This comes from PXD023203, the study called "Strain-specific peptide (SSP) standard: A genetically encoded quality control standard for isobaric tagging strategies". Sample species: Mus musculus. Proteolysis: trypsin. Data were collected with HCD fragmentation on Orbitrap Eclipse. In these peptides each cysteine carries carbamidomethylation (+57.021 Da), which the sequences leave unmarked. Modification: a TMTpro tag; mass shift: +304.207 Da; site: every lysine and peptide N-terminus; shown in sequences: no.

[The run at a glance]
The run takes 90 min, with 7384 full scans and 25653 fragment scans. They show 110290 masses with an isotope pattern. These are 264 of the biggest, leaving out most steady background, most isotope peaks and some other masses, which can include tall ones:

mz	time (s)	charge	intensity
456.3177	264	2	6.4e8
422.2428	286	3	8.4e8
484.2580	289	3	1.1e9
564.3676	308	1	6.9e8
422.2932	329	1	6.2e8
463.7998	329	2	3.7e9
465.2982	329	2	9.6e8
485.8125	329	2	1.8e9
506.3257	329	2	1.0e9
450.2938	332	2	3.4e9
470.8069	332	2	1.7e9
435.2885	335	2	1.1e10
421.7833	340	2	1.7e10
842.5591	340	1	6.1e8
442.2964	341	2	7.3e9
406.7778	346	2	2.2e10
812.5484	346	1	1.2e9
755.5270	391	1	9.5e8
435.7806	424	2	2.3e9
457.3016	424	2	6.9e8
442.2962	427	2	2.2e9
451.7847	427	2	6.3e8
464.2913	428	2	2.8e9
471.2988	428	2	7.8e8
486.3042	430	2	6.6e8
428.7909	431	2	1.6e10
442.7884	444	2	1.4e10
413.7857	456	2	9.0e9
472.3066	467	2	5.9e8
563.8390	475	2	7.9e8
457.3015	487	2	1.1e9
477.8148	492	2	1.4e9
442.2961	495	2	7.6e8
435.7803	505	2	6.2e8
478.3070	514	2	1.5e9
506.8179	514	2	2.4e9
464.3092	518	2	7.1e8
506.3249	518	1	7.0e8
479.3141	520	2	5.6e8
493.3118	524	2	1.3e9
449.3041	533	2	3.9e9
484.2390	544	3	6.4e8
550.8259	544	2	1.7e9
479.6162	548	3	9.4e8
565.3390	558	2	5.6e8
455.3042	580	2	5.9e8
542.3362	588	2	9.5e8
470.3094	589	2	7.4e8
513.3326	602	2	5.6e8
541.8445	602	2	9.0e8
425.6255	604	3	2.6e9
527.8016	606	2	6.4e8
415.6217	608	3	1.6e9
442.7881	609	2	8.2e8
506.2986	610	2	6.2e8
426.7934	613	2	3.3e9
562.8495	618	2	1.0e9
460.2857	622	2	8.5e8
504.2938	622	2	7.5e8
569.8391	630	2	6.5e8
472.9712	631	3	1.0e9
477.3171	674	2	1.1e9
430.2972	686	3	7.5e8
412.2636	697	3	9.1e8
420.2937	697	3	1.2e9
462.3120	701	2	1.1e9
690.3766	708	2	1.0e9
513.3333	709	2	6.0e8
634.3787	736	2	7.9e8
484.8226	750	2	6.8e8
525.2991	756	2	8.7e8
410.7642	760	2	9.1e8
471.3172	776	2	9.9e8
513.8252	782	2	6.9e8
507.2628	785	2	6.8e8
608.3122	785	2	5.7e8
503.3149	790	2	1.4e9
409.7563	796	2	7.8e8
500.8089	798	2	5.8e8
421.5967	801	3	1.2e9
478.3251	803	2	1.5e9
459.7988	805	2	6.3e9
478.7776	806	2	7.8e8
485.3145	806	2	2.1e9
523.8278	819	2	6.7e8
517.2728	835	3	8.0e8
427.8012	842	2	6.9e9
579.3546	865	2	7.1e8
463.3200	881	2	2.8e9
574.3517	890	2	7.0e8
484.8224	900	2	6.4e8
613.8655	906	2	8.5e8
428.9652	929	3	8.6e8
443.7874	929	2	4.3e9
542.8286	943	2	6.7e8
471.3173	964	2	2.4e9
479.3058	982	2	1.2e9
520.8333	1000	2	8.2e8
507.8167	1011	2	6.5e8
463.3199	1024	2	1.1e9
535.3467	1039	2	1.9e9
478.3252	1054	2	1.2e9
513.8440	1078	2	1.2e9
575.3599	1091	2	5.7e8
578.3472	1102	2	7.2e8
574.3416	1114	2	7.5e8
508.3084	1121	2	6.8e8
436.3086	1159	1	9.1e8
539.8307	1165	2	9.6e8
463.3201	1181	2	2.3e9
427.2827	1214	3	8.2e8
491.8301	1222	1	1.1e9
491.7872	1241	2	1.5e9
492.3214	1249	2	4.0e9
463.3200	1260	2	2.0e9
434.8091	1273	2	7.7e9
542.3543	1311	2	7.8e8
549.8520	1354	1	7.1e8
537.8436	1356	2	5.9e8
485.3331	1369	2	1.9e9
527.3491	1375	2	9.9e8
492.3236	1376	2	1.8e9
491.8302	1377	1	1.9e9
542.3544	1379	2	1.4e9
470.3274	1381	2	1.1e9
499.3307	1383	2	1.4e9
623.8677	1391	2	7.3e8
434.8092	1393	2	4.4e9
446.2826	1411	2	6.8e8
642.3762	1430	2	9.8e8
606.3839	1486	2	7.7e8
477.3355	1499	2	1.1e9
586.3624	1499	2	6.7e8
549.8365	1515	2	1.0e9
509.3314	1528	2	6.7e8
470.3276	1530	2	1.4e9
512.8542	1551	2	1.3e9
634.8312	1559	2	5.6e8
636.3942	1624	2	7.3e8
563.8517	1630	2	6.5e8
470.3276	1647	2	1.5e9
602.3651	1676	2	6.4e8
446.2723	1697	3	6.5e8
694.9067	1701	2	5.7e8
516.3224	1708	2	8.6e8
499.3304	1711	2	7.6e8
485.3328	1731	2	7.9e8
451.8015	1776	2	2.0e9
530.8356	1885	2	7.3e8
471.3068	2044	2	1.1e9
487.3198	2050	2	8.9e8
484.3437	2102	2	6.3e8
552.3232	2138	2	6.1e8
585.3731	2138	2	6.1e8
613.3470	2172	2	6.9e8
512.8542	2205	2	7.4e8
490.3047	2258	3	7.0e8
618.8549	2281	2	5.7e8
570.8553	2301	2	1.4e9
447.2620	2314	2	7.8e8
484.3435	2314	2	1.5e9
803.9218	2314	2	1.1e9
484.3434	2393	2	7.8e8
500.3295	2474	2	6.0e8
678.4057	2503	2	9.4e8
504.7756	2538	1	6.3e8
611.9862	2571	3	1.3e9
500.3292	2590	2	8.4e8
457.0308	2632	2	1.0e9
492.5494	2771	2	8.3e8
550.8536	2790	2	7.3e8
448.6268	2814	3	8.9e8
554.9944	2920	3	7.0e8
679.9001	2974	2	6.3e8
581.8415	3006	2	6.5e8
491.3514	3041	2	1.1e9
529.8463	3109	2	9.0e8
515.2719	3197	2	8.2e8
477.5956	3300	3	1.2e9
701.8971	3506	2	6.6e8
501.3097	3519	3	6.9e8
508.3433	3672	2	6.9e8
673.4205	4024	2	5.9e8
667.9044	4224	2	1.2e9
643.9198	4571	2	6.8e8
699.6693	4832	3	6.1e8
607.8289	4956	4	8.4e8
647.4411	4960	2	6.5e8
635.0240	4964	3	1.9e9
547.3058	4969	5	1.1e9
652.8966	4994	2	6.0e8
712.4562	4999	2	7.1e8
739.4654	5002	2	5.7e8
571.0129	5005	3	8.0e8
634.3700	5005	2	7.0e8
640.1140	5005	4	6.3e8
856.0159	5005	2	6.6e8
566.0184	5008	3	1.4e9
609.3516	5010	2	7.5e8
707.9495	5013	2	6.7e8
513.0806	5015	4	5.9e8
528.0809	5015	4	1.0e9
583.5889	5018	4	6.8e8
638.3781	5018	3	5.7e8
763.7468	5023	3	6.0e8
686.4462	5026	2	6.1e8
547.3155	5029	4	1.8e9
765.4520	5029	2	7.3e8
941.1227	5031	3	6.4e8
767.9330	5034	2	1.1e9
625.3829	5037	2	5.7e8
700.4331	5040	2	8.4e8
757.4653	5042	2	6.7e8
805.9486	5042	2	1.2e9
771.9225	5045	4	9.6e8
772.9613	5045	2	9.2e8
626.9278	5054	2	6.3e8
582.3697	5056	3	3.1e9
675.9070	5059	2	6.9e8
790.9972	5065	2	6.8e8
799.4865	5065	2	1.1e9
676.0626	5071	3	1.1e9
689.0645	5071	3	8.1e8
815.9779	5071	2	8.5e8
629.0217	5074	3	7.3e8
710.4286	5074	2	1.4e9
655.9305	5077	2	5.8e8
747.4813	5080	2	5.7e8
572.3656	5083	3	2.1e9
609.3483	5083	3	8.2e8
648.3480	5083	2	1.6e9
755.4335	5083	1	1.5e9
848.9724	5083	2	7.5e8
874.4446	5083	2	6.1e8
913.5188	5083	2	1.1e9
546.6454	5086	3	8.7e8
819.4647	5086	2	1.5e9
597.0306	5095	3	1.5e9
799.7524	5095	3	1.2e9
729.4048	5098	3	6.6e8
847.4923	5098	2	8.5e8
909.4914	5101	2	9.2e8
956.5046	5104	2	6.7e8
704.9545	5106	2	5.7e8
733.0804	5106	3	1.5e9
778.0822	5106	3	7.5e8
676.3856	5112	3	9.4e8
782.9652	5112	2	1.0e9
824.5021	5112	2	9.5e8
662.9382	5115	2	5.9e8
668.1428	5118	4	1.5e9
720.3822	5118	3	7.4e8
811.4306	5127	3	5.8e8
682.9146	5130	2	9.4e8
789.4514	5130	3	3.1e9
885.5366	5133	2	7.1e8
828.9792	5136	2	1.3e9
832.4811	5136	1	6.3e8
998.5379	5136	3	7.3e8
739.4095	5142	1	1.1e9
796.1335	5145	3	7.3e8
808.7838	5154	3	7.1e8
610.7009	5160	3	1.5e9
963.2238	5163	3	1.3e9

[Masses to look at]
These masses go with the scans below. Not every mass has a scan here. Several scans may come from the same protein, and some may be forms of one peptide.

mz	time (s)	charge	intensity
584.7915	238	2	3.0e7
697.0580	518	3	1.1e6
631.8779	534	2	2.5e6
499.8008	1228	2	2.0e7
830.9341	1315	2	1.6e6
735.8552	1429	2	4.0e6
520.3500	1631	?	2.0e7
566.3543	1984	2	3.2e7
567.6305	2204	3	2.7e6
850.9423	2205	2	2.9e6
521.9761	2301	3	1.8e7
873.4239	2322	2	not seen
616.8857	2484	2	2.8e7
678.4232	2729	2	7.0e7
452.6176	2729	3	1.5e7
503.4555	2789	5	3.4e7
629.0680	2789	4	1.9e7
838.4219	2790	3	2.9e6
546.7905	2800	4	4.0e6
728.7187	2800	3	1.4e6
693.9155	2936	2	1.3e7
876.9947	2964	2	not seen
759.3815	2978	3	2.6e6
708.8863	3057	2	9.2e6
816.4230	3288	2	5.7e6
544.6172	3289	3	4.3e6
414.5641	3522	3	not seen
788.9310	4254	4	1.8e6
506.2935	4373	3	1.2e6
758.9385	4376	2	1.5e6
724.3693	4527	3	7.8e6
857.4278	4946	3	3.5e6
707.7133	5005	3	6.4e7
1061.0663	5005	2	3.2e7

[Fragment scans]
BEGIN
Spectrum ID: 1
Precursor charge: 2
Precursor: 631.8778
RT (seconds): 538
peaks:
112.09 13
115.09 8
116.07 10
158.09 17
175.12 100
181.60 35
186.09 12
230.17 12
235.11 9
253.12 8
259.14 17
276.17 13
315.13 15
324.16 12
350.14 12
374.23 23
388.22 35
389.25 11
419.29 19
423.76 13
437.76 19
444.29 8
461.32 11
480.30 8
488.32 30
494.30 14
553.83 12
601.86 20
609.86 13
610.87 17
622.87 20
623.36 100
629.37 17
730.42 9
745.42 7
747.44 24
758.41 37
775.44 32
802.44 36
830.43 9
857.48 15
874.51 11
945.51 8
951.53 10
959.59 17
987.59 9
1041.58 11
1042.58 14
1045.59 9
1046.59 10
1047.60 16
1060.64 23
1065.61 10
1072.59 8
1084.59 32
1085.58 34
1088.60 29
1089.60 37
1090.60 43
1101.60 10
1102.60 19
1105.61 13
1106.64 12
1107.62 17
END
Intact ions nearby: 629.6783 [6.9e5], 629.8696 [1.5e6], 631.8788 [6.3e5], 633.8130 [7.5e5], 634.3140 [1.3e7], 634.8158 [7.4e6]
Call: RGQEVLTR [near certain, 99%]
Assigned peaks: 175.12: y(1); 623.36: p-NH3++; 758.41: b(4)-NH3; 802.44: y(7); 388.22: b(4)++; 775.44: b(4); 488.32: y(4); 747.44: a(4); 622.87: p-H2O++; 437.76: b(5)++; 259.14: y(2)-NH3; 158.09: y(1)-NH3; 629.37: b(3)-NH3; 959.59: a(6); 857.48: b(5)-NH3; 315.13: int. GQE; 494.30: b(6)++; 112.09: imm(R-NH3); 276.17: y(2); 186.09: int. GQ; 874.51: b(5); 389.25: y(3); 461.32: b(1); 987.59: b(6); 745.42: y(6)

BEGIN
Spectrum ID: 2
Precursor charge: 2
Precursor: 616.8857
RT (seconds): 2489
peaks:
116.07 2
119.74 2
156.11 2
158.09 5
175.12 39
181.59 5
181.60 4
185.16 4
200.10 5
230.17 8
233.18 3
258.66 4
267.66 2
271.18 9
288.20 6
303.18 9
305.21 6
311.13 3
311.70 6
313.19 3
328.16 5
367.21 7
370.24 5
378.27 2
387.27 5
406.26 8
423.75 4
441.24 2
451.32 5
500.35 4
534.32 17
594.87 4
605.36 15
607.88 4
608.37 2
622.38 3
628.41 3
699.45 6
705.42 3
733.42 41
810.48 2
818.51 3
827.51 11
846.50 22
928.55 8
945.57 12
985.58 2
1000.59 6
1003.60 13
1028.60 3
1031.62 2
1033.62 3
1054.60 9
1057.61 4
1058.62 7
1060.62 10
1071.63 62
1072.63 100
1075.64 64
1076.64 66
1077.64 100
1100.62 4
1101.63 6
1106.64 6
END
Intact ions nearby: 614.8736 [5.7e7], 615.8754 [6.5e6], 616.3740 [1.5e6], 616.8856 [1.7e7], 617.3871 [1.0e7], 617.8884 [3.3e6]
Call: TQAQIVLR [near certain, 99%]
Assigned peaks: 733.42: b(4); 175.12: y(1); 846.50: b(5); 534.32: b(2); 605.36: b(3); 945.57: b(6); 827.51: y(7); 271.18: y(2)-NH3; 406.26: b(1); 288.20: y(2); 699.45: y(6); 305.21: cleaved tag; 158.09: y(1)-NH3; 387.27: y(3); 328.16: int. QAQ; 370.24: y(3)-NH3; 607.88: p-H2O++; 500.35: y(4); 628.41: y(5); 705.42: a(4); 313.19: int. AQI; 818.51: a(5); 608.37: p-NH3++; 441.24: int. QAQI; 810.48: y(7)-NH3; 378.27: a(1)

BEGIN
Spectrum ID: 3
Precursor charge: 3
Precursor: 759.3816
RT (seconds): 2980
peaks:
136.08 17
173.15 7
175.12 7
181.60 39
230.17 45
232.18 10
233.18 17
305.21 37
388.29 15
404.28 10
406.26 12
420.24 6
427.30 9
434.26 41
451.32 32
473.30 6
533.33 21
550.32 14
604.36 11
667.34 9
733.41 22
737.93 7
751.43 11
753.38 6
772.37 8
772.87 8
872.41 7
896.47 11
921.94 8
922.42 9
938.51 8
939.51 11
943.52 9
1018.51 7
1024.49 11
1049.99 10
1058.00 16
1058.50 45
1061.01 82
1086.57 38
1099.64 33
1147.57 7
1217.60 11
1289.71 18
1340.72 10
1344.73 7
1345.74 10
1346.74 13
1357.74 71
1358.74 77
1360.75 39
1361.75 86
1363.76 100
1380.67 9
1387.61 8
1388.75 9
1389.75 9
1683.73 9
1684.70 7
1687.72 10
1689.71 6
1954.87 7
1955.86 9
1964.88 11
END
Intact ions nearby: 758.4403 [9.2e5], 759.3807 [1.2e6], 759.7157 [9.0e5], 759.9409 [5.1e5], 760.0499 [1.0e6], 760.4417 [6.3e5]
Call: EVAEYYAQSGNSAEK with a sodium ion in place of a proton (+21.982 Da) (unlocalised) [very likely, 90%]
Assigned peaks: 434.26: b(1); 305.21: cleaved tag; 451.32: y(1); 733.41: b(4); 533.33: b(2); 136.08: imm(Y); 406.26: a(1); 1217.60: y(9); 896.47: b(5); 604.36: b(3); 1380.67: y(10); 772.87: y(11)++ M+1; 921.94: y(14)++; 772.37: y(11)++; 1018.51: y(7); 872.41: y(13)++; 753.38: p-H2O+++

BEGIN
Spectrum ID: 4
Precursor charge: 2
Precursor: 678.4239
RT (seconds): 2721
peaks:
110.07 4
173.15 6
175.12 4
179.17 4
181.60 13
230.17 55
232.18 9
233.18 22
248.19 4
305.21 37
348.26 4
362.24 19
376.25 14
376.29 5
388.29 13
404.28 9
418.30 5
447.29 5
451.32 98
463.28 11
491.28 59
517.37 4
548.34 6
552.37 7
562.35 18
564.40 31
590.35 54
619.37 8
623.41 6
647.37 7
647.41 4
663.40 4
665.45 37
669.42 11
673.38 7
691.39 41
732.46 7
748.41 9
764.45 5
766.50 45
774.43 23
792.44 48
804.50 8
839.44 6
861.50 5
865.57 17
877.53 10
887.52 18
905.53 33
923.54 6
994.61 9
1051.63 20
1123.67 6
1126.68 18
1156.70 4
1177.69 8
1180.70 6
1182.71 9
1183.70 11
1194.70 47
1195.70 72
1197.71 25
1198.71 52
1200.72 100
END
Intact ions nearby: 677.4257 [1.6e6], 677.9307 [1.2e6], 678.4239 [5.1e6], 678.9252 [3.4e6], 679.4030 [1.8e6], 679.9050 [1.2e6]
Call: GEVTTLK [near certain, 99%]
Assigned peaks: 451.32: y(1); 491.28: b(2); 590.35: b(3); 792.44: b(5); 766.50: y(4); 691.39: b(4); 305.21: cleaved tag; 665.45: y(3); 905.53: b(6); 564.40: y(2); 774.43: b(5)-H2O; 362.24: b(1); 887.52: b(6)-H2O; 562.35: a(3); 865.57: y(5); 463.28: a(2); 669.42: p-H2O++; 877.53: a(6); 994.61: y(6); 673.38: b(4)-H2O; 764.45: a(5); 663.40: a(4)

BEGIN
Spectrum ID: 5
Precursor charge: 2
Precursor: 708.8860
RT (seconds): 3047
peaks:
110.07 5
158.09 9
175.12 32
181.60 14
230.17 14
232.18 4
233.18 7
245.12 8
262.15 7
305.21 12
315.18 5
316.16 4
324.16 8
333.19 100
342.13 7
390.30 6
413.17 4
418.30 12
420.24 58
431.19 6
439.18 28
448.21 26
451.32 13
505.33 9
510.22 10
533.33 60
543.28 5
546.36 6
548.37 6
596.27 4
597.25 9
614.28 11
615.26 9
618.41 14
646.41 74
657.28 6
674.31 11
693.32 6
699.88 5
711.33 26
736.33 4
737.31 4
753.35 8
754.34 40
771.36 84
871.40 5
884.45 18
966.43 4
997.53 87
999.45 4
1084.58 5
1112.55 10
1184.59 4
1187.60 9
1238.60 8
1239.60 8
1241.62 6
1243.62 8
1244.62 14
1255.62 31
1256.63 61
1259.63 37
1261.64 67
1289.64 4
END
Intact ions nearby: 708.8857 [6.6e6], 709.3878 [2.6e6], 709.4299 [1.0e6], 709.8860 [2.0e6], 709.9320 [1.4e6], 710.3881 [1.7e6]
Call: DLLPPEDASR [near certain, 99%]
Assigned peaks: 333.19: y(3); 997.53: y(9); 771.36: y(7); 646.41: b(3); 533.33: b(2); 420.24: b(1); 754.34: y(7)-NH3; 175.12: y(1); 439.18: int. PPED; 448.21: y(4); 884.45: y(8); 618.41: a(3); 305.21: cleaved tag; 674.31: y(6); 510.22: int. PPEDA; 505.33: a(2); 597.25: int. PPEDAS; 158.09: y(1)-NH3; 324.16: int. PPE; 245.12: y(2)-NH3; 753.35: y(7)-H2O; 342.13: int. PED; 262.15: y(2); 431.19: y(4)-NH3; 657.28: y(6)-NH3; 699.88: p-H2O++; 315.18: y(3)-H2O; 1084.58: b(7); 316.16: y(3)-NH3; 413.17: int. PEDA

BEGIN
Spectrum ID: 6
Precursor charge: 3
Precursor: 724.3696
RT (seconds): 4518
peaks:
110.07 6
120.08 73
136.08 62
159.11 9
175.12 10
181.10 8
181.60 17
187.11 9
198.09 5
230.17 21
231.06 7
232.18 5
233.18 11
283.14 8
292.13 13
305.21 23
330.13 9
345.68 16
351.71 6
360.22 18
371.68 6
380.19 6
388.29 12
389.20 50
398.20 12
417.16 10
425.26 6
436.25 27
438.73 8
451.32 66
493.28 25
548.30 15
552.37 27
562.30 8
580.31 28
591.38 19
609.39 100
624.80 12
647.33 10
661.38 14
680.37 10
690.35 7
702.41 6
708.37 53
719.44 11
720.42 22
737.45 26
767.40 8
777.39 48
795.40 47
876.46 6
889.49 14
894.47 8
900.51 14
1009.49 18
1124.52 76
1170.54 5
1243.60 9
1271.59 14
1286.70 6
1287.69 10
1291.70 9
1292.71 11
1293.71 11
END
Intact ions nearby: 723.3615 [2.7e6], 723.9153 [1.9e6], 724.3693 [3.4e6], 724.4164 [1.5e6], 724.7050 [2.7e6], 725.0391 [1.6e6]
Call: MGSQSVDDFYQGTK [near certain, 99%]
Assigned peaks: 609.39: y(3); 1124.52: b(8); 120.08: imm(F); 451.32: y(1); 136.08: imm(Y); 708.37: b(4); 777.39: b(5)-H2O; 795.40: b(5); 580.31: b(3); 552.37: y(2); 436.25: b(1); 737.45: y(4); 493.28: b(2); 305.21: cleaved tag; 720.42: y(4)-NH3; 591.38: y(3)-H2O; 1009.49: b(7); 360.22: y(4)-H2O++; 900.51: y(5); 1271.59: b(9); 292.13: int. YQ; 719.44: y(4)-H2O; 680.37: a(4); 417.16: int. SVDD; 330.13: int. VDD; 187.11: int. SV; 159.11: int. SV-CO; 1243.60: a(9); 894.47: b(6); 767.40: a(5); 562.30: b(3)-H2O; 231.06: int. DD; 690.35: b(4)-H2O; 876.46: b(6)-H2O

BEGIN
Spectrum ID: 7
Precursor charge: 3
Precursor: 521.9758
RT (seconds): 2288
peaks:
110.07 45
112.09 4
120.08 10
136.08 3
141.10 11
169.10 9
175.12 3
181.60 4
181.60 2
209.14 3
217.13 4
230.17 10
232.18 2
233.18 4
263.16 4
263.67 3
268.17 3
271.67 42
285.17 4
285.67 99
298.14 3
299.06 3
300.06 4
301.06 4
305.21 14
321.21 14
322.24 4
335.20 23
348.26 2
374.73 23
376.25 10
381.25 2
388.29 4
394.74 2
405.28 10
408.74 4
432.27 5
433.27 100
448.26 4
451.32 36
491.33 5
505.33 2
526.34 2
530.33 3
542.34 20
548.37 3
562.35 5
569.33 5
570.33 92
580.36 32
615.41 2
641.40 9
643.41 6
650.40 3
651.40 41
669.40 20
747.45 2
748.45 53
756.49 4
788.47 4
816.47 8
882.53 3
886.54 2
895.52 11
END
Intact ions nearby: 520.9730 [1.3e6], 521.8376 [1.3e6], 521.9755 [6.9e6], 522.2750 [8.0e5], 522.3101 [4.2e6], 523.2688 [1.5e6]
Call: QHVFPAEK [near certain, 99%]
Assigned peaks: 433.27: b(1); 285.67: b(2)++; 570.33: b(2); 748.45: y(4); 110.07: imm(H); 651.40: y(3); 451.32: y(1); 580.36: y(2); 335.20: b(3)++; 374.73: y(4)++; 669.40: b(3); 542.34: a(2); 305.21: cleaved tag; 141.10: int. PA-CO; 895.52: y(5); 120.08: imm(F); 405.28: a(1); 641.40: a(3); 169.10: int. PA; 816.47: b(4); 562.35: y(2)-H2O; 448.26: y(5)++; 408.74: b(4)++; 788.47: a(4); 298.14: int. PAE

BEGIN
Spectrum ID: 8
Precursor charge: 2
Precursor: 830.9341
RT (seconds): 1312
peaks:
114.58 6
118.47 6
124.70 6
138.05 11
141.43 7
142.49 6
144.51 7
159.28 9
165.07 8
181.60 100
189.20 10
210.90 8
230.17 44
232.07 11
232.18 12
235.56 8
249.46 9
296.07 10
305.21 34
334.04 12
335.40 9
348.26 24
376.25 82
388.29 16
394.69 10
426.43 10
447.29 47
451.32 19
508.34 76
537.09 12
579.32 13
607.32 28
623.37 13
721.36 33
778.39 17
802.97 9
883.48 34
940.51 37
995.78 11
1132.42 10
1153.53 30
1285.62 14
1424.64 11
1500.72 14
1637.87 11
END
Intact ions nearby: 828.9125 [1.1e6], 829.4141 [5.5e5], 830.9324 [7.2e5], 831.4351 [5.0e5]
Call: AACNGPYDGK [near certain, 99%]
Assigned peaks: 376.25: b(1); 508.34: y(2); 447.29: b(2); 940.51: y(6); 883.48: y(5); 305.21: cleaved tag; 721.36: b(4); 1153.53: b(8); 607.32: b(3); 348.26: a(1); 451.32: y(1); 778.39: b(5); 1285.62: y(9); 579.32: a(3); 623.37: y(3); 232.07: int. AC

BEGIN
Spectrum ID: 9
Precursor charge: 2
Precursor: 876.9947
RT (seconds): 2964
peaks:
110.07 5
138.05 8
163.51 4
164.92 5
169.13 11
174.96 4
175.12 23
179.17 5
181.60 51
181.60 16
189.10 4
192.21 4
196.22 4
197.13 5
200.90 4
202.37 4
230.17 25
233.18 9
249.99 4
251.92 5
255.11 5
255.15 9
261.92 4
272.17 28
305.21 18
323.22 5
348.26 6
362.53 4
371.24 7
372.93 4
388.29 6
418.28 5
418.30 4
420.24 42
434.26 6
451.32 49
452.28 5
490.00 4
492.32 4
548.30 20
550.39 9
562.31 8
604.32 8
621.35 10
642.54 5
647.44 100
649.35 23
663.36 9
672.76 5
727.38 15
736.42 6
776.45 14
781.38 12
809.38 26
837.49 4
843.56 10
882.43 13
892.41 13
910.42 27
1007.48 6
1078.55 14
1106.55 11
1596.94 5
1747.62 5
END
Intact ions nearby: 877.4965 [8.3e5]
Call: DQTCTPVPVK [near certain, 99%]
Assigned peaks: 647.44: y(3); 451.32: y(1); 420.24: b(1); 910.42: b(5); 809.38: b(4); 649.35: b(3); 548.30: b(2); 305.21: cleaved tag; 1078.55: a(7); 892.41: b(5)-H2O; 882.43: a(5); 781.38: a(4); 169.13: int. PV-CO; 1106.55: b(7); 843.56: y(5); 621.35: a(3); 550.39: y(2); 1007.48: b(6); 197.13: int. PV

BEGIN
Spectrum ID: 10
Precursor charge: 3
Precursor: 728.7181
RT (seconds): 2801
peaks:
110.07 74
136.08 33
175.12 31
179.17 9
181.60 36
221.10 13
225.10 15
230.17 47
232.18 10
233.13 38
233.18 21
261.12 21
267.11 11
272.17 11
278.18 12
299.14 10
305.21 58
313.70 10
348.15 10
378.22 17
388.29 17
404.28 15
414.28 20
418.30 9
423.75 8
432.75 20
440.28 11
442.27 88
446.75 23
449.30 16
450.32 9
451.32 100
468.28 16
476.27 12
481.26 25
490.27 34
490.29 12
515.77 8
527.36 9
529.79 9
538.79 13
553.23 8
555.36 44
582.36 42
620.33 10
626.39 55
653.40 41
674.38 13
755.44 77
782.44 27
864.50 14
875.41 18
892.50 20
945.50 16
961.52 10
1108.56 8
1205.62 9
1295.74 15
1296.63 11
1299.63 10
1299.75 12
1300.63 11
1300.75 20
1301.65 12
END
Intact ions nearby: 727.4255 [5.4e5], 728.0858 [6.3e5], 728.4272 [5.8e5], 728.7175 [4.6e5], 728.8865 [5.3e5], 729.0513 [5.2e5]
Call: HLAEHSPYYEAMK [near certain, 99%]
Assigned peaks: 451.32: y(1); 442.27: b(1); 755.44: b(4); 110.07: imm(H); 305.21: cleaved tag; 626.39: b(3); 555.36: b(2); 582.36: y(2); 653.40: y(3); 233.13: int. PY-CO; 490.27: b(6)++; 136.08: imm(Y); 782.44: y(4); 481.26: b(6)-H2O++; 446.75: b(5)++; 261.12: int. PY; 892.50: b(5); 414.28: a(1); 378.22: b(4)++; 945.50: y(5); 225.10: int. HS; 864.50: a(5); 538.79: b(7)++; 278.18: b(2)++; 267.11: int. EH; 313.70: b(3)++; 620.33: b(8)++; 348.15: int. SPY; 961.52: b(6)-H2O; 527.36: a(2); 1205.62: y(7); 529.79: b(7)-H2O++; 553.23: int. PYYE; 1108.56: y(6)

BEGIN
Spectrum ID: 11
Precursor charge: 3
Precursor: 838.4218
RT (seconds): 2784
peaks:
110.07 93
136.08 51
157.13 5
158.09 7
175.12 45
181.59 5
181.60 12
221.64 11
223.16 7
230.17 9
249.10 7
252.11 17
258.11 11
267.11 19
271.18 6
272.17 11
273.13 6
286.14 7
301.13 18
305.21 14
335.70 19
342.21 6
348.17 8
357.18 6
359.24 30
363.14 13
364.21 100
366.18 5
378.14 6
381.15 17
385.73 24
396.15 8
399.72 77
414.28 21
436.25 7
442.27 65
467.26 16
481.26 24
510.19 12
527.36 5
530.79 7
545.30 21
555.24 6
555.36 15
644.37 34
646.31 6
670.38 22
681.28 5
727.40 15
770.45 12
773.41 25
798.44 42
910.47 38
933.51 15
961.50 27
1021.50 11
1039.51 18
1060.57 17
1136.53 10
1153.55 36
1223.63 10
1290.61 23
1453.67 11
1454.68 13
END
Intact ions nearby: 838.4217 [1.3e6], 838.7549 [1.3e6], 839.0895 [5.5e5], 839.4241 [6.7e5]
Call: HIDGAYVYHNEHEVGEAIR [near certain, 99%]
Assigned peaks: 364.21: b(4)++; 110.07: imm(H); 399.72: b(5)++; 442.27: b(1); 136.08: imm(Y); 175.12: y(1); 798.44: b(5); 910.47: y(8); 1153.55: y(10); 644.37: y(6); 359.24: y(3); 961.50: b(6); 773.41: y(7); 481.26: b(6)++; 1290.61: y(11); 670.38: b(3); 545.30: y(5); 414.28: a(1); 335.70: b(3)++; 267.11: int. EH; 1039.51: y(9); 301.13: int. YH; 252.11: int. HN; 381.15: int. HNE; 1060.57: b(7); 555.36: b(2); 727.40: b(4); 933.51: a(6); 305.21: cleaved tag; 363.14: int. HNE-H2O; 1454.68: y(12) M+1; 770.45: a(5); 510.19: int. NEHE; 221.64: b(1)++; 258.11: int. GEA; 1021.50: y(9)-H2O; 1453.67: y(12); 1223.63: b(8); 1136.53: y(10)-NH3; 348.17: int. HEV-H2O; 396.15: int. EHE; 286.14: int. IDG; 158.09: y(1)-NH3; 249.10: int. EH-H2O; 530.79: b(7)++; 271.18: y(2)-NH3; 357.18: int. IDGA; 273.13: int. YH-CO; 342.21: y(3)-NH3; 378.14: int. EHE-H2O; 366.18: int. HEV; 527.36: a(2)

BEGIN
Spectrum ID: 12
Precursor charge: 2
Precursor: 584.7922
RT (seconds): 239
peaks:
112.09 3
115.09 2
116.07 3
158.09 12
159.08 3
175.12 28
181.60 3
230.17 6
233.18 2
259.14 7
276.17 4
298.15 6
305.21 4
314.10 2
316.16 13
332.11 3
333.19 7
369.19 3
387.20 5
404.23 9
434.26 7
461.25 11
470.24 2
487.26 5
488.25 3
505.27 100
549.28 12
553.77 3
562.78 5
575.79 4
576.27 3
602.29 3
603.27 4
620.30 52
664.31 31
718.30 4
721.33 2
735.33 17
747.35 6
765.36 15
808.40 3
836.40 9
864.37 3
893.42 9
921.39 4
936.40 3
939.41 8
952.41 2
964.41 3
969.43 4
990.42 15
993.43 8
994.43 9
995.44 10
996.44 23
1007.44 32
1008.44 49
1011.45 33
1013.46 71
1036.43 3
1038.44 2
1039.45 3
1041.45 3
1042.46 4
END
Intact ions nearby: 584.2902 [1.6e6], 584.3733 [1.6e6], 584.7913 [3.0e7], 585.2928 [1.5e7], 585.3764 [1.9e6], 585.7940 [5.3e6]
Call: EDDTAGTR [near certain, 99%]
Assigned peaks: 505.27: y(5); 620.30: y(6); 664.31: b(3); 175.12: y(1); 735.33: y(7); 765.36: b(4); 316.16: y(3)-NH3; 549.28: b(2); 158.09: y(1)-NH3; 836.40: b(5); 893.42: b(6); 404.23: y(4); 259.14: y(2)-NH3; 434.26: b(1); 333.19: y(3); 747.35: b(4)-H2O; 387.20: y(4)-NH3; 487.26: y(5)-H2O; 575.79: p-H2O++; 603.27: y(6)-NH3; 305.21: cleaved tag; 276.17: y(2); 718.30: y(7)-NH3; 602.29: y(6)-H2O; 488.25: y(5)-NH3; 576.27: p-NH3++; 808.40: a(5); 332.11: int. DDT; 159.08: int. GT; 112.09: imm(R-NH3); 314.10: int. DDT-H2O

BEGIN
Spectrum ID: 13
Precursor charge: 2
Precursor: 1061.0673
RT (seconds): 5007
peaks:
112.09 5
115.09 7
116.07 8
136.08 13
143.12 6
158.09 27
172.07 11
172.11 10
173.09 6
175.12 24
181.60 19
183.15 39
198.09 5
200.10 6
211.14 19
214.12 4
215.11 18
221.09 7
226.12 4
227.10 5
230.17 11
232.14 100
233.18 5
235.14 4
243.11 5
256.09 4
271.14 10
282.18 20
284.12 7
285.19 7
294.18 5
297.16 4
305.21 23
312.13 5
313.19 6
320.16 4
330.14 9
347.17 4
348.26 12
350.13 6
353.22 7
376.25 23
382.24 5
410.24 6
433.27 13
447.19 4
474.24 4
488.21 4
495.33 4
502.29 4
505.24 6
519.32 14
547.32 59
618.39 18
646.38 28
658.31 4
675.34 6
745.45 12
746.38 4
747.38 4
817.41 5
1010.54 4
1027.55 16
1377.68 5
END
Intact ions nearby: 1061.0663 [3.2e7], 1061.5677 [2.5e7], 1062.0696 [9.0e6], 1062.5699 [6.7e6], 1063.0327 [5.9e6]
Call: AGNVVYGEPIAAGLGTDGR [near certain, 99%]
Assigned peaks: 232.14: y(2); 547.32: b(3); 183.15: int. PI-CO; 646.38: b(4); 158.09: y(1)-NH3; 175.12: y(1); 305.21: cleaved tag; 376.25: b(1); 282.18: int. PIA; 211.14: int. PI; 618.39: a(4); 215.11: y(2)-NH3; 1027.55: y(11); 519.32: a(3); 433.27: b(2); 136.08: imm(Y); 348.26: a(1); 745.45: b(5); 172.07: int. GN; 271.14: int. GNV; 330.14: y(3)-NH3; 284.12: int. GEP; 221.09: int. YG; 353.22: int. PIAA; 675.34: y(7); 410.24: int. PIAAG; 200.10: int. AAG; 350.13: int. YGE; 313.19: int. NVV; 505.24: y(5); 227.10: int. EP; 112.09: imm(R-NH3); 817.41: y(9); 488.21: y(5)-NH3; 746.38: y(8); 347.17: y(3); 658.31: y(7)-NH3; 214.12: int. NV; 320.16: int. VYG; 447.19: int. YGEP

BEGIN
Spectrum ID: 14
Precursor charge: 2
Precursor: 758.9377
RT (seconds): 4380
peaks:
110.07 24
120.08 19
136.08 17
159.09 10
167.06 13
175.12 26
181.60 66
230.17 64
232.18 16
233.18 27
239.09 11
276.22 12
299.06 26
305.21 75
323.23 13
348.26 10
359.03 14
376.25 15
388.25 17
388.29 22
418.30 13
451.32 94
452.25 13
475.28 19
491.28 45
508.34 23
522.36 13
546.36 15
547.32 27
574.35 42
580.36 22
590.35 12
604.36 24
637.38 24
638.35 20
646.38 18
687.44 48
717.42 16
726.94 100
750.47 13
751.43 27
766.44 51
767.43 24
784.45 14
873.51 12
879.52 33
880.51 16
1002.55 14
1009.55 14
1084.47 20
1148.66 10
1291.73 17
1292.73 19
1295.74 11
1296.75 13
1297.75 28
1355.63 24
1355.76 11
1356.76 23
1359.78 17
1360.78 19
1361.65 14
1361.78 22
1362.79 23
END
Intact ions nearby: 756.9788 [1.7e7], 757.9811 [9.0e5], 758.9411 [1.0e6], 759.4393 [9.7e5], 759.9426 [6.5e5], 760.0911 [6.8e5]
Call: M(ox)SVIWEK [near certain, 99%]
Assigned peaks: 726.94: p-CH4SO++; 451.32: y(1); 305.21: cleaved tag; 766.44: y(3); 687.44: b(4)-CH4SO; 574.35: b(3)-CH4SO; 879.52: y(4); 751.43: b(4); 580.36: y(2); 638.35: b(3); 475.28: b(2)-CH4SO; 1002.55: b(6)-CH4SO; 452.25: b(1); 873.51: b(5)-CH4SO; 159.09: imm(W)

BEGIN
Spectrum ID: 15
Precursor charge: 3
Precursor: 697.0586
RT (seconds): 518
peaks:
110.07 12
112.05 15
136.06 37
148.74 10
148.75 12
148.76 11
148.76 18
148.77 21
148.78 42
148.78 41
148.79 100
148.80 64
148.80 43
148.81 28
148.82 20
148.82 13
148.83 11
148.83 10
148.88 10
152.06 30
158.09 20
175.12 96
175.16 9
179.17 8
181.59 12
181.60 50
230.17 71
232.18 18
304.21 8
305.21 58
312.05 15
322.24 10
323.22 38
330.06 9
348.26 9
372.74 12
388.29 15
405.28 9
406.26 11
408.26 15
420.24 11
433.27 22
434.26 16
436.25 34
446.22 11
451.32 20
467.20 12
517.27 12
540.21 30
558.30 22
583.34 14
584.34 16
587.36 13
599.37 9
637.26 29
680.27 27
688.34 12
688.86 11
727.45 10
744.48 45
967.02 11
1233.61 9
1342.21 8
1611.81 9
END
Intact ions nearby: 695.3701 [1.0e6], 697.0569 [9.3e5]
Call: unidentified

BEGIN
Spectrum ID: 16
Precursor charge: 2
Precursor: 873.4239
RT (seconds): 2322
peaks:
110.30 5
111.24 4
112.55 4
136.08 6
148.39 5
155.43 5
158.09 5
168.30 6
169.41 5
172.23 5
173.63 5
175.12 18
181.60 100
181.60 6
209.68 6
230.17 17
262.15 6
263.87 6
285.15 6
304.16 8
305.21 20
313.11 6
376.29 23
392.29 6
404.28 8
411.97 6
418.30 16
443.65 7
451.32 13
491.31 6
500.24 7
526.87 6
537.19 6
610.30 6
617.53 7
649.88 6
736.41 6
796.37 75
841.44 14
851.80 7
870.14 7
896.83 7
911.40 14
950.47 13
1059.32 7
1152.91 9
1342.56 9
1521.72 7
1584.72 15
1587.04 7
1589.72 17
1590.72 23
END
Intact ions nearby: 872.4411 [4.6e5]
Call: VSSQEDWAYNSR [near certain, 99%]
Assigned peaks: 796.37: y(6); 376.29: a(1); 305.21: cleaved tag; 175.12: y(1); 911.40: y(7); 950.47: b(6); 1342.56: y(11); 404.28: b(1); 610.30: y(5); 491.31: b(2); 136.08: imm(Y); 262.15: y(2); 158.09: y(1)-NH3

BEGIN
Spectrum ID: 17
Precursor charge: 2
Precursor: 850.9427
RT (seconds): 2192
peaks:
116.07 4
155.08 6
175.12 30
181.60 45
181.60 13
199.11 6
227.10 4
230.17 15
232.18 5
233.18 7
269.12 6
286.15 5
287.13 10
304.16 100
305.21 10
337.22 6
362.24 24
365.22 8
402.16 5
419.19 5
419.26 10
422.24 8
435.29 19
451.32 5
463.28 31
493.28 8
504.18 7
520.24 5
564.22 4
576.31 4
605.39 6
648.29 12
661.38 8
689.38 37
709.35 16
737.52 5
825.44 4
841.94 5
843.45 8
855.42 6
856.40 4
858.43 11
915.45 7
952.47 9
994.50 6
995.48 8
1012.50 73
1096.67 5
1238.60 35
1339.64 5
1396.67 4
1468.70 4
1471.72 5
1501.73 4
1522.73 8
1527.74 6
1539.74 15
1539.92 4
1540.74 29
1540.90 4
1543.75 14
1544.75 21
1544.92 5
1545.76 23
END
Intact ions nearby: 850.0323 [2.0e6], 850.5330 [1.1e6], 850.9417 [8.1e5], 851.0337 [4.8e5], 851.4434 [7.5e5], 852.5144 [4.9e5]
Call: GTPEPGPLGATDER [near certain, 99%]
Assigned peaks: 304.16: y(2); 1012.50: y(10); 689.38: b(4); 1238.60: y(12); 463.28: b(2); 175.12: y(1); 362.24: b(1); 435.29: a(2); 648.29: y(6); 858.43: y(8); 305.21: cleaved tag; 287.13: y(2)-NH3; 661.38: a(4); 995.48: y(10)-NH3; 365.22: int. PGPL; 843.45: b(6); 422.24: int. PGPLG; 493.28: int. PGPLGA; 915.45: y(9); 994.50: y(10)-H2O; 199.11: int. TP; 155.08: int. PG; 286.15: y(2)-H2O; 841.94: p-H2O++; 402.16: y(3)-NH3; 419.19: y(3); 1339.64: y(13); 520.24: y(4); 227.10: int. PE; 825.44: b(6)-H2O

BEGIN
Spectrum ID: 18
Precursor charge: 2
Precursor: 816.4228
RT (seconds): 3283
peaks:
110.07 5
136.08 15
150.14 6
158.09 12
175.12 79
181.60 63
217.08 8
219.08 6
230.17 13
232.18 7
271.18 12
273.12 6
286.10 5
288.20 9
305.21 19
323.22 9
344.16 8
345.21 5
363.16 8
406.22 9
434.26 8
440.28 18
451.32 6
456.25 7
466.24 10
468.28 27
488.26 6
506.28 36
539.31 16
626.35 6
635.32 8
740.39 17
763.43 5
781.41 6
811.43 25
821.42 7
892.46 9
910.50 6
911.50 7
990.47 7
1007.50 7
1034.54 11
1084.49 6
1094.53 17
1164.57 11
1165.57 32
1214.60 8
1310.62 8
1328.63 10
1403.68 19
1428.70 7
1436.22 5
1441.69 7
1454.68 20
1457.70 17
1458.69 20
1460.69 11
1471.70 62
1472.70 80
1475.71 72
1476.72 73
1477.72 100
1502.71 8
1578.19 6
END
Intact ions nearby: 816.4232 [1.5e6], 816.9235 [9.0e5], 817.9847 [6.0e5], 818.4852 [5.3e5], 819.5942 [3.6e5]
Call: YASNAVSESMIR [near certain, 99%]
Assigned peaks: 175.12: y(1); 506.28: y(4); 468.28: b(1); 811.43: b(5); 305.21: cleaved tag; 440.28: a(1); 740.39: b(4); 539.31: b(2); 136.08: imm(Y); 271.18: y(2)-NH3; 158.09: y(1)-NH3; 1164.57: y(11); 892.46: y(8); 288.20: y(2); 344.16: int. ASNA; 635.32: y(5); 821.42: y(7); 911.50: b(6) M+1; 910.50: b(6); 273.12: int. ASN; 626.35: b(3); 488.26: y(4)-H2O

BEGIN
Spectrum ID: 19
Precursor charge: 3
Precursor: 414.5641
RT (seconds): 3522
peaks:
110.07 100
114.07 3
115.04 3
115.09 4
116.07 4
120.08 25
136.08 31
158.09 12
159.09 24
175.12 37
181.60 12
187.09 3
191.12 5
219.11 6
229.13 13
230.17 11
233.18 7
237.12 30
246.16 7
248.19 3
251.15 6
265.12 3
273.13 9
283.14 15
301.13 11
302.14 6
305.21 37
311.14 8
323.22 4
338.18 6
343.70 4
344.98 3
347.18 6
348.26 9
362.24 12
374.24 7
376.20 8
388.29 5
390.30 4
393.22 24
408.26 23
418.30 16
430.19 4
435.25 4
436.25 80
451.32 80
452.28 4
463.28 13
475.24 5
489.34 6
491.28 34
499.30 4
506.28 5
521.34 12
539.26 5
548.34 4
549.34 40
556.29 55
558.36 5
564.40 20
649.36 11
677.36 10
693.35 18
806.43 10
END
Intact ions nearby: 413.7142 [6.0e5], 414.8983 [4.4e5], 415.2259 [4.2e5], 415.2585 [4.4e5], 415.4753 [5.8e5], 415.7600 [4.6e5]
Call: MLHYFAR [near certain, 99%]
Assigned peaks: 110.07: imm(H); 436.25: b(1); 556.29: y(4); 549.34: b(2); 175.12: y(1); 305.21: cleaved tag; 136.08: imm(Y); 120.08: imm(F); 393.22: y(3); 408.26: a(1); 693.35: y(5); 283.14: int. YF-CO; 229.13: y(2)-NH3; 521.34: a(2); 158.09: y(1)-NH3; 301.13: int. HY; 806.43: y(6); 273.13: int. HY-CO; 376.20: y(3)-NH3; 311.14: int. YF; 246.16: y(2); 347.18: y(5)++; 219.11: int. FA; 251.15: int. LH; 539.26: y(4)-NH3; 191.12: int. FA-CO; 343.70: b(3)++

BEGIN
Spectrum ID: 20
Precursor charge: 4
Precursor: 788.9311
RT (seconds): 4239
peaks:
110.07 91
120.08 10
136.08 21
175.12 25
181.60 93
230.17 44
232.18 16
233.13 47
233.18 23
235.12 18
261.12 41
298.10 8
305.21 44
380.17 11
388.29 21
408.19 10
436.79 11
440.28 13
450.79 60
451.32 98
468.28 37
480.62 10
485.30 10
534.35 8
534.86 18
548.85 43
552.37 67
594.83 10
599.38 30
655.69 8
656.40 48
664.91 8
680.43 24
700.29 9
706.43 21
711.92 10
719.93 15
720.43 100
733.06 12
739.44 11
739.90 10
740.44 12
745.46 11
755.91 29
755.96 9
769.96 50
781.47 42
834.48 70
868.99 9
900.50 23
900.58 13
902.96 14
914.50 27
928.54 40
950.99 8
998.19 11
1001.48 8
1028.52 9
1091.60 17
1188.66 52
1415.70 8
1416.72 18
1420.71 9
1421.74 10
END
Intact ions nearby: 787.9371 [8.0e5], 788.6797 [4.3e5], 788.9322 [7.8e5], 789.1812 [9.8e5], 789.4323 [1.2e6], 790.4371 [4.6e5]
Call: YKPVTNQVECHPYFTQTK [near certain, 99%]
Assigned peaks: 720.43: b(7)++; 451.32: y(1); 110.07: imm(H); 834.48: b(9)++; 552.37: y(2); 450.79: b(2)++; 1188.66: y(7); 769.96: b(8)++; 656.40: b(6)++; 233.13: int. PY-CO; 305.21: cleaved tag; 548.85: b(4)++; 781.47: y(4); 261.12: int. PY; 928.54: y(5); 468.28: b(1); 599.38: b(5)++; 914.50: b(10)++; 680.43: y(3); 136.08: imm(Y); 235.12: int. HP; 1091.60: y(6); 440.28: a(1); 900.58: b(2); 120.08: imm(F); 711.92: b(7)-NH3++; 408.19: int. PYF; 594.83: y(7)++; 298.10: int. CH; 655.69: b(11)+++; 534.35: y(2)-H2O

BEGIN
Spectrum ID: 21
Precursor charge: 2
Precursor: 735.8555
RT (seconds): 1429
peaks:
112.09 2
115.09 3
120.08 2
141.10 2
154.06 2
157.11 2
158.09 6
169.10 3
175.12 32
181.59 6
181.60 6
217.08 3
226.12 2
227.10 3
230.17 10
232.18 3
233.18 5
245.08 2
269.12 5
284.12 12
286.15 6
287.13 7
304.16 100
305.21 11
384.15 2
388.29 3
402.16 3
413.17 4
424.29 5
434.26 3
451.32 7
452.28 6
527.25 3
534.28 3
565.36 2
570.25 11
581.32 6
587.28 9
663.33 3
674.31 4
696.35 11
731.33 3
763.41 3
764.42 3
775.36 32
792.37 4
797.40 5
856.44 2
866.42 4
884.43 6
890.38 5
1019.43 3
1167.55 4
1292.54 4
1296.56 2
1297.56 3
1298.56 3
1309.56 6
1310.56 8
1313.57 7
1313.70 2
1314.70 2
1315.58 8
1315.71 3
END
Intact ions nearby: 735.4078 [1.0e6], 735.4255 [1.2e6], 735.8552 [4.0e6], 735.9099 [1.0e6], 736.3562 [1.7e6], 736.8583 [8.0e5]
Call: FEDTSPADER [near certain, 99%]
Assigned peaks: 304.16: y(2); 175.12: y(1); 775.36: y(7); 284.12: int. PAD; 305.21: cleaved tag; 696.35: b(3); 570.25: y(5)-NH3; 587.28: y(5); 287.13: y(2)-NH3; 581.32: b(2); 884.43: b(5); 452.28: b(1); 286.15: y(2)-H2O; 158.09: y(1)-NH3; 890.38: y(8); 797.40: b(4); 424.29: a(1); 413.17: int. PADE; 674.31: y(6); 866.42: b(5)-H2O; 1167.55: b(8); 217.08: int. DT; 169.10: int. PA; 402.16: y(3)-NH3; 1019.43: y(9); 245.08: int. ED; 120.08: imm(F); 112.09: imm(R-NH3); 856.44: a(5); 141.10: int. PA-CO; 157.11: y(1)-H2O

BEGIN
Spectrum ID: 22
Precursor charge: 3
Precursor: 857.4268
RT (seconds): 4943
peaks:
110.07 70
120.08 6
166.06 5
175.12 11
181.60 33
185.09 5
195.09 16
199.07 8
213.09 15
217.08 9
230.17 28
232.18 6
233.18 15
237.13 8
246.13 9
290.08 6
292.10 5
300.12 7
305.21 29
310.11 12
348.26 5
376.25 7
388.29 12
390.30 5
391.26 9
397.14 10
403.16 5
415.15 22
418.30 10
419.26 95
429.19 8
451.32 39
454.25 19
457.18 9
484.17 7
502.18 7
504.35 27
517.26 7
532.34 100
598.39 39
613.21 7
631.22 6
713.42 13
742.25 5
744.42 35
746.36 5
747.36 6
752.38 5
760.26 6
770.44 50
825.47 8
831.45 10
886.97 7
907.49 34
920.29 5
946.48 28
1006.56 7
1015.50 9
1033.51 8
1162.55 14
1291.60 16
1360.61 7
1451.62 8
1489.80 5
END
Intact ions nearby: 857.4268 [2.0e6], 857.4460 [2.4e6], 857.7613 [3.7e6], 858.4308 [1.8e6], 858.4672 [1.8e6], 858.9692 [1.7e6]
Call: NLPDSDSEECLVHGDFK [near certain, 99%]
Assigned peaks: 532.34: b(2); 419.26: b(1); 110.07: imm(H); 770.44: y(4); 451.32: y(1); 598.39: y(2); 744.42: b(4); 907.49: y(5); 305.21: cleaved tag; 946.48: b(6); 504.35: a(2); 415.15: int. PDSD; 454.25: y(5)++; 1291.60: b(9); 195.09: int. HG; 213.09: int. PD; 1162.55: b(8); 713.42: y(3); 310.11: int. HGD; 831.45: b(5); 217.08: int. SE; 1015.50: b(7)-H2O; 391.26: a(1); 457.18: int. HGDF; 1451.62: b(10); 1033.51: b(7); 199.07: int. SE-H2O; 237.13: int. VH; 300.12: int. PDS; 1006.56: y(6); 502.18: int. PDSDS; 290.08: int. EC; 120.08: imm(F); 631.22: int. PDSDSE; 185.09: int. PD-CO; 403.16: int. ECL

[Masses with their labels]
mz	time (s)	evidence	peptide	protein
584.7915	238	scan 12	EDDTAGTR	Dpys
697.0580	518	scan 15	no label	-
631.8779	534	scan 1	RGQEVLTR	Acad11
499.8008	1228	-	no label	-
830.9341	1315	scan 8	AACNGPYDGK	Glod4
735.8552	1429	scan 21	FEDTSPADER	Trap1
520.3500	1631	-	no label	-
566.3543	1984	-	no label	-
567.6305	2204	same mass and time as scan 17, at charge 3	GTPEPGPLGATDER	Dnpep
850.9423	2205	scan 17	GTPEPGPLGATDER	Dnpep
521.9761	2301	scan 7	QHVFPAEK	Acad11
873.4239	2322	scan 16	VSSQEDWAYNSR	Manba
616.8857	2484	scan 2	TQAQIVLR	Akr1d1
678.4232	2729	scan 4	GEVTTLK	Dpys
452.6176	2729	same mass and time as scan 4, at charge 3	GEVTTLK	Dpys
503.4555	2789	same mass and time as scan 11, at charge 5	HIDGAYVYHNEHEVGEAIR	Akr1d1
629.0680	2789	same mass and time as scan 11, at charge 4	HIDGAYVYHNEHEVGEAIR	Akr1d1
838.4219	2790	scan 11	HIDGAYVYHNEHEVGEAIR	Akr1d1
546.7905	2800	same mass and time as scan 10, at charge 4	HLAEHSPYYEAMK	Trap1
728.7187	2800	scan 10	HLAEHSPYYEAMK	Trap1
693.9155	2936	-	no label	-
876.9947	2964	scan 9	DQTCTPVPVK	Dpys
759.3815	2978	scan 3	EVAEYYAQSGNSAEK plus a sodium ion in place of a proton (+21.982 Da), site not determined	Acad11
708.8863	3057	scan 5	DLLPPEDASR	Dpys
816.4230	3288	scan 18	YASNAVSESMIR	Dnpep
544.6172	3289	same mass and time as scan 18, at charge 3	YASNAVSESMIR	Dnpep
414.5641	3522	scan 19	MLHYFAR	Manba
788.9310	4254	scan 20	YKPVTNQVECHPYFTQTK	Akr1d1
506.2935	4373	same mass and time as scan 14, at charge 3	M(ox)SVIWEK	Dpys
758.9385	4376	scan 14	M(ox)SVIWEK	Dpys
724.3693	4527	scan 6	MGSQSVDDFYQGTK	Dpys
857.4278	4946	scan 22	NLPDSDSEECLVHGDFK	Acad11
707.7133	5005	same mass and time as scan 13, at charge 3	AGNVVYGEPIAAGLGTDGR	Dpys
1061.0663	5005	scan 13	AGNVVYGEPIAAGLGTDGR	Dpys

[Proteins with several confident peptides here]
- Scans 1, 3, 7 and 22: 4 peptides of Acyl-CoA dehydrogenase family member 11 (Acad11, Q80XL6). These scans cover residues 206-222, 377-384 and 391-413 of its 779 residues.
- Scans 2, 11 and 20: 3 peptides of Aldo-keto reductase family 1 member D1 (Akr1d1, Q8VCX1). These scans cover residues 50-68, 186-203 and 253-260 of its 325 residues.
- Scans 4, 5, 6, 9, 12, 13 and 14: 7 peptides of Dihydropyrimidinase (Dpys, Q9EQF5). These scans cover residues 38-47, 75-88, 264-282, 356-362, 480-489, 495-501 and 507-514 of its 519 residues.
- Scans 10 and 21: 2 peptides of Heat shock protein 75 kDa, mitochondrial (Trap1, Q9CQN1). These scans cover residues 508-520 and 566-575 of its 706 residues.
- Scans 16 and 19: 2 peptides of Beta-mannosidase (Manba, Q8K2I4). These scans cover residues 569-580 and 679-685 of its 879 residues.
- Scans 17 and 18: 2 peptides of Aspartyl aminopeptidase (Dnpep, Q9Z2W0). These scans cover residues 200-213 and 379-390 of its 473 residues.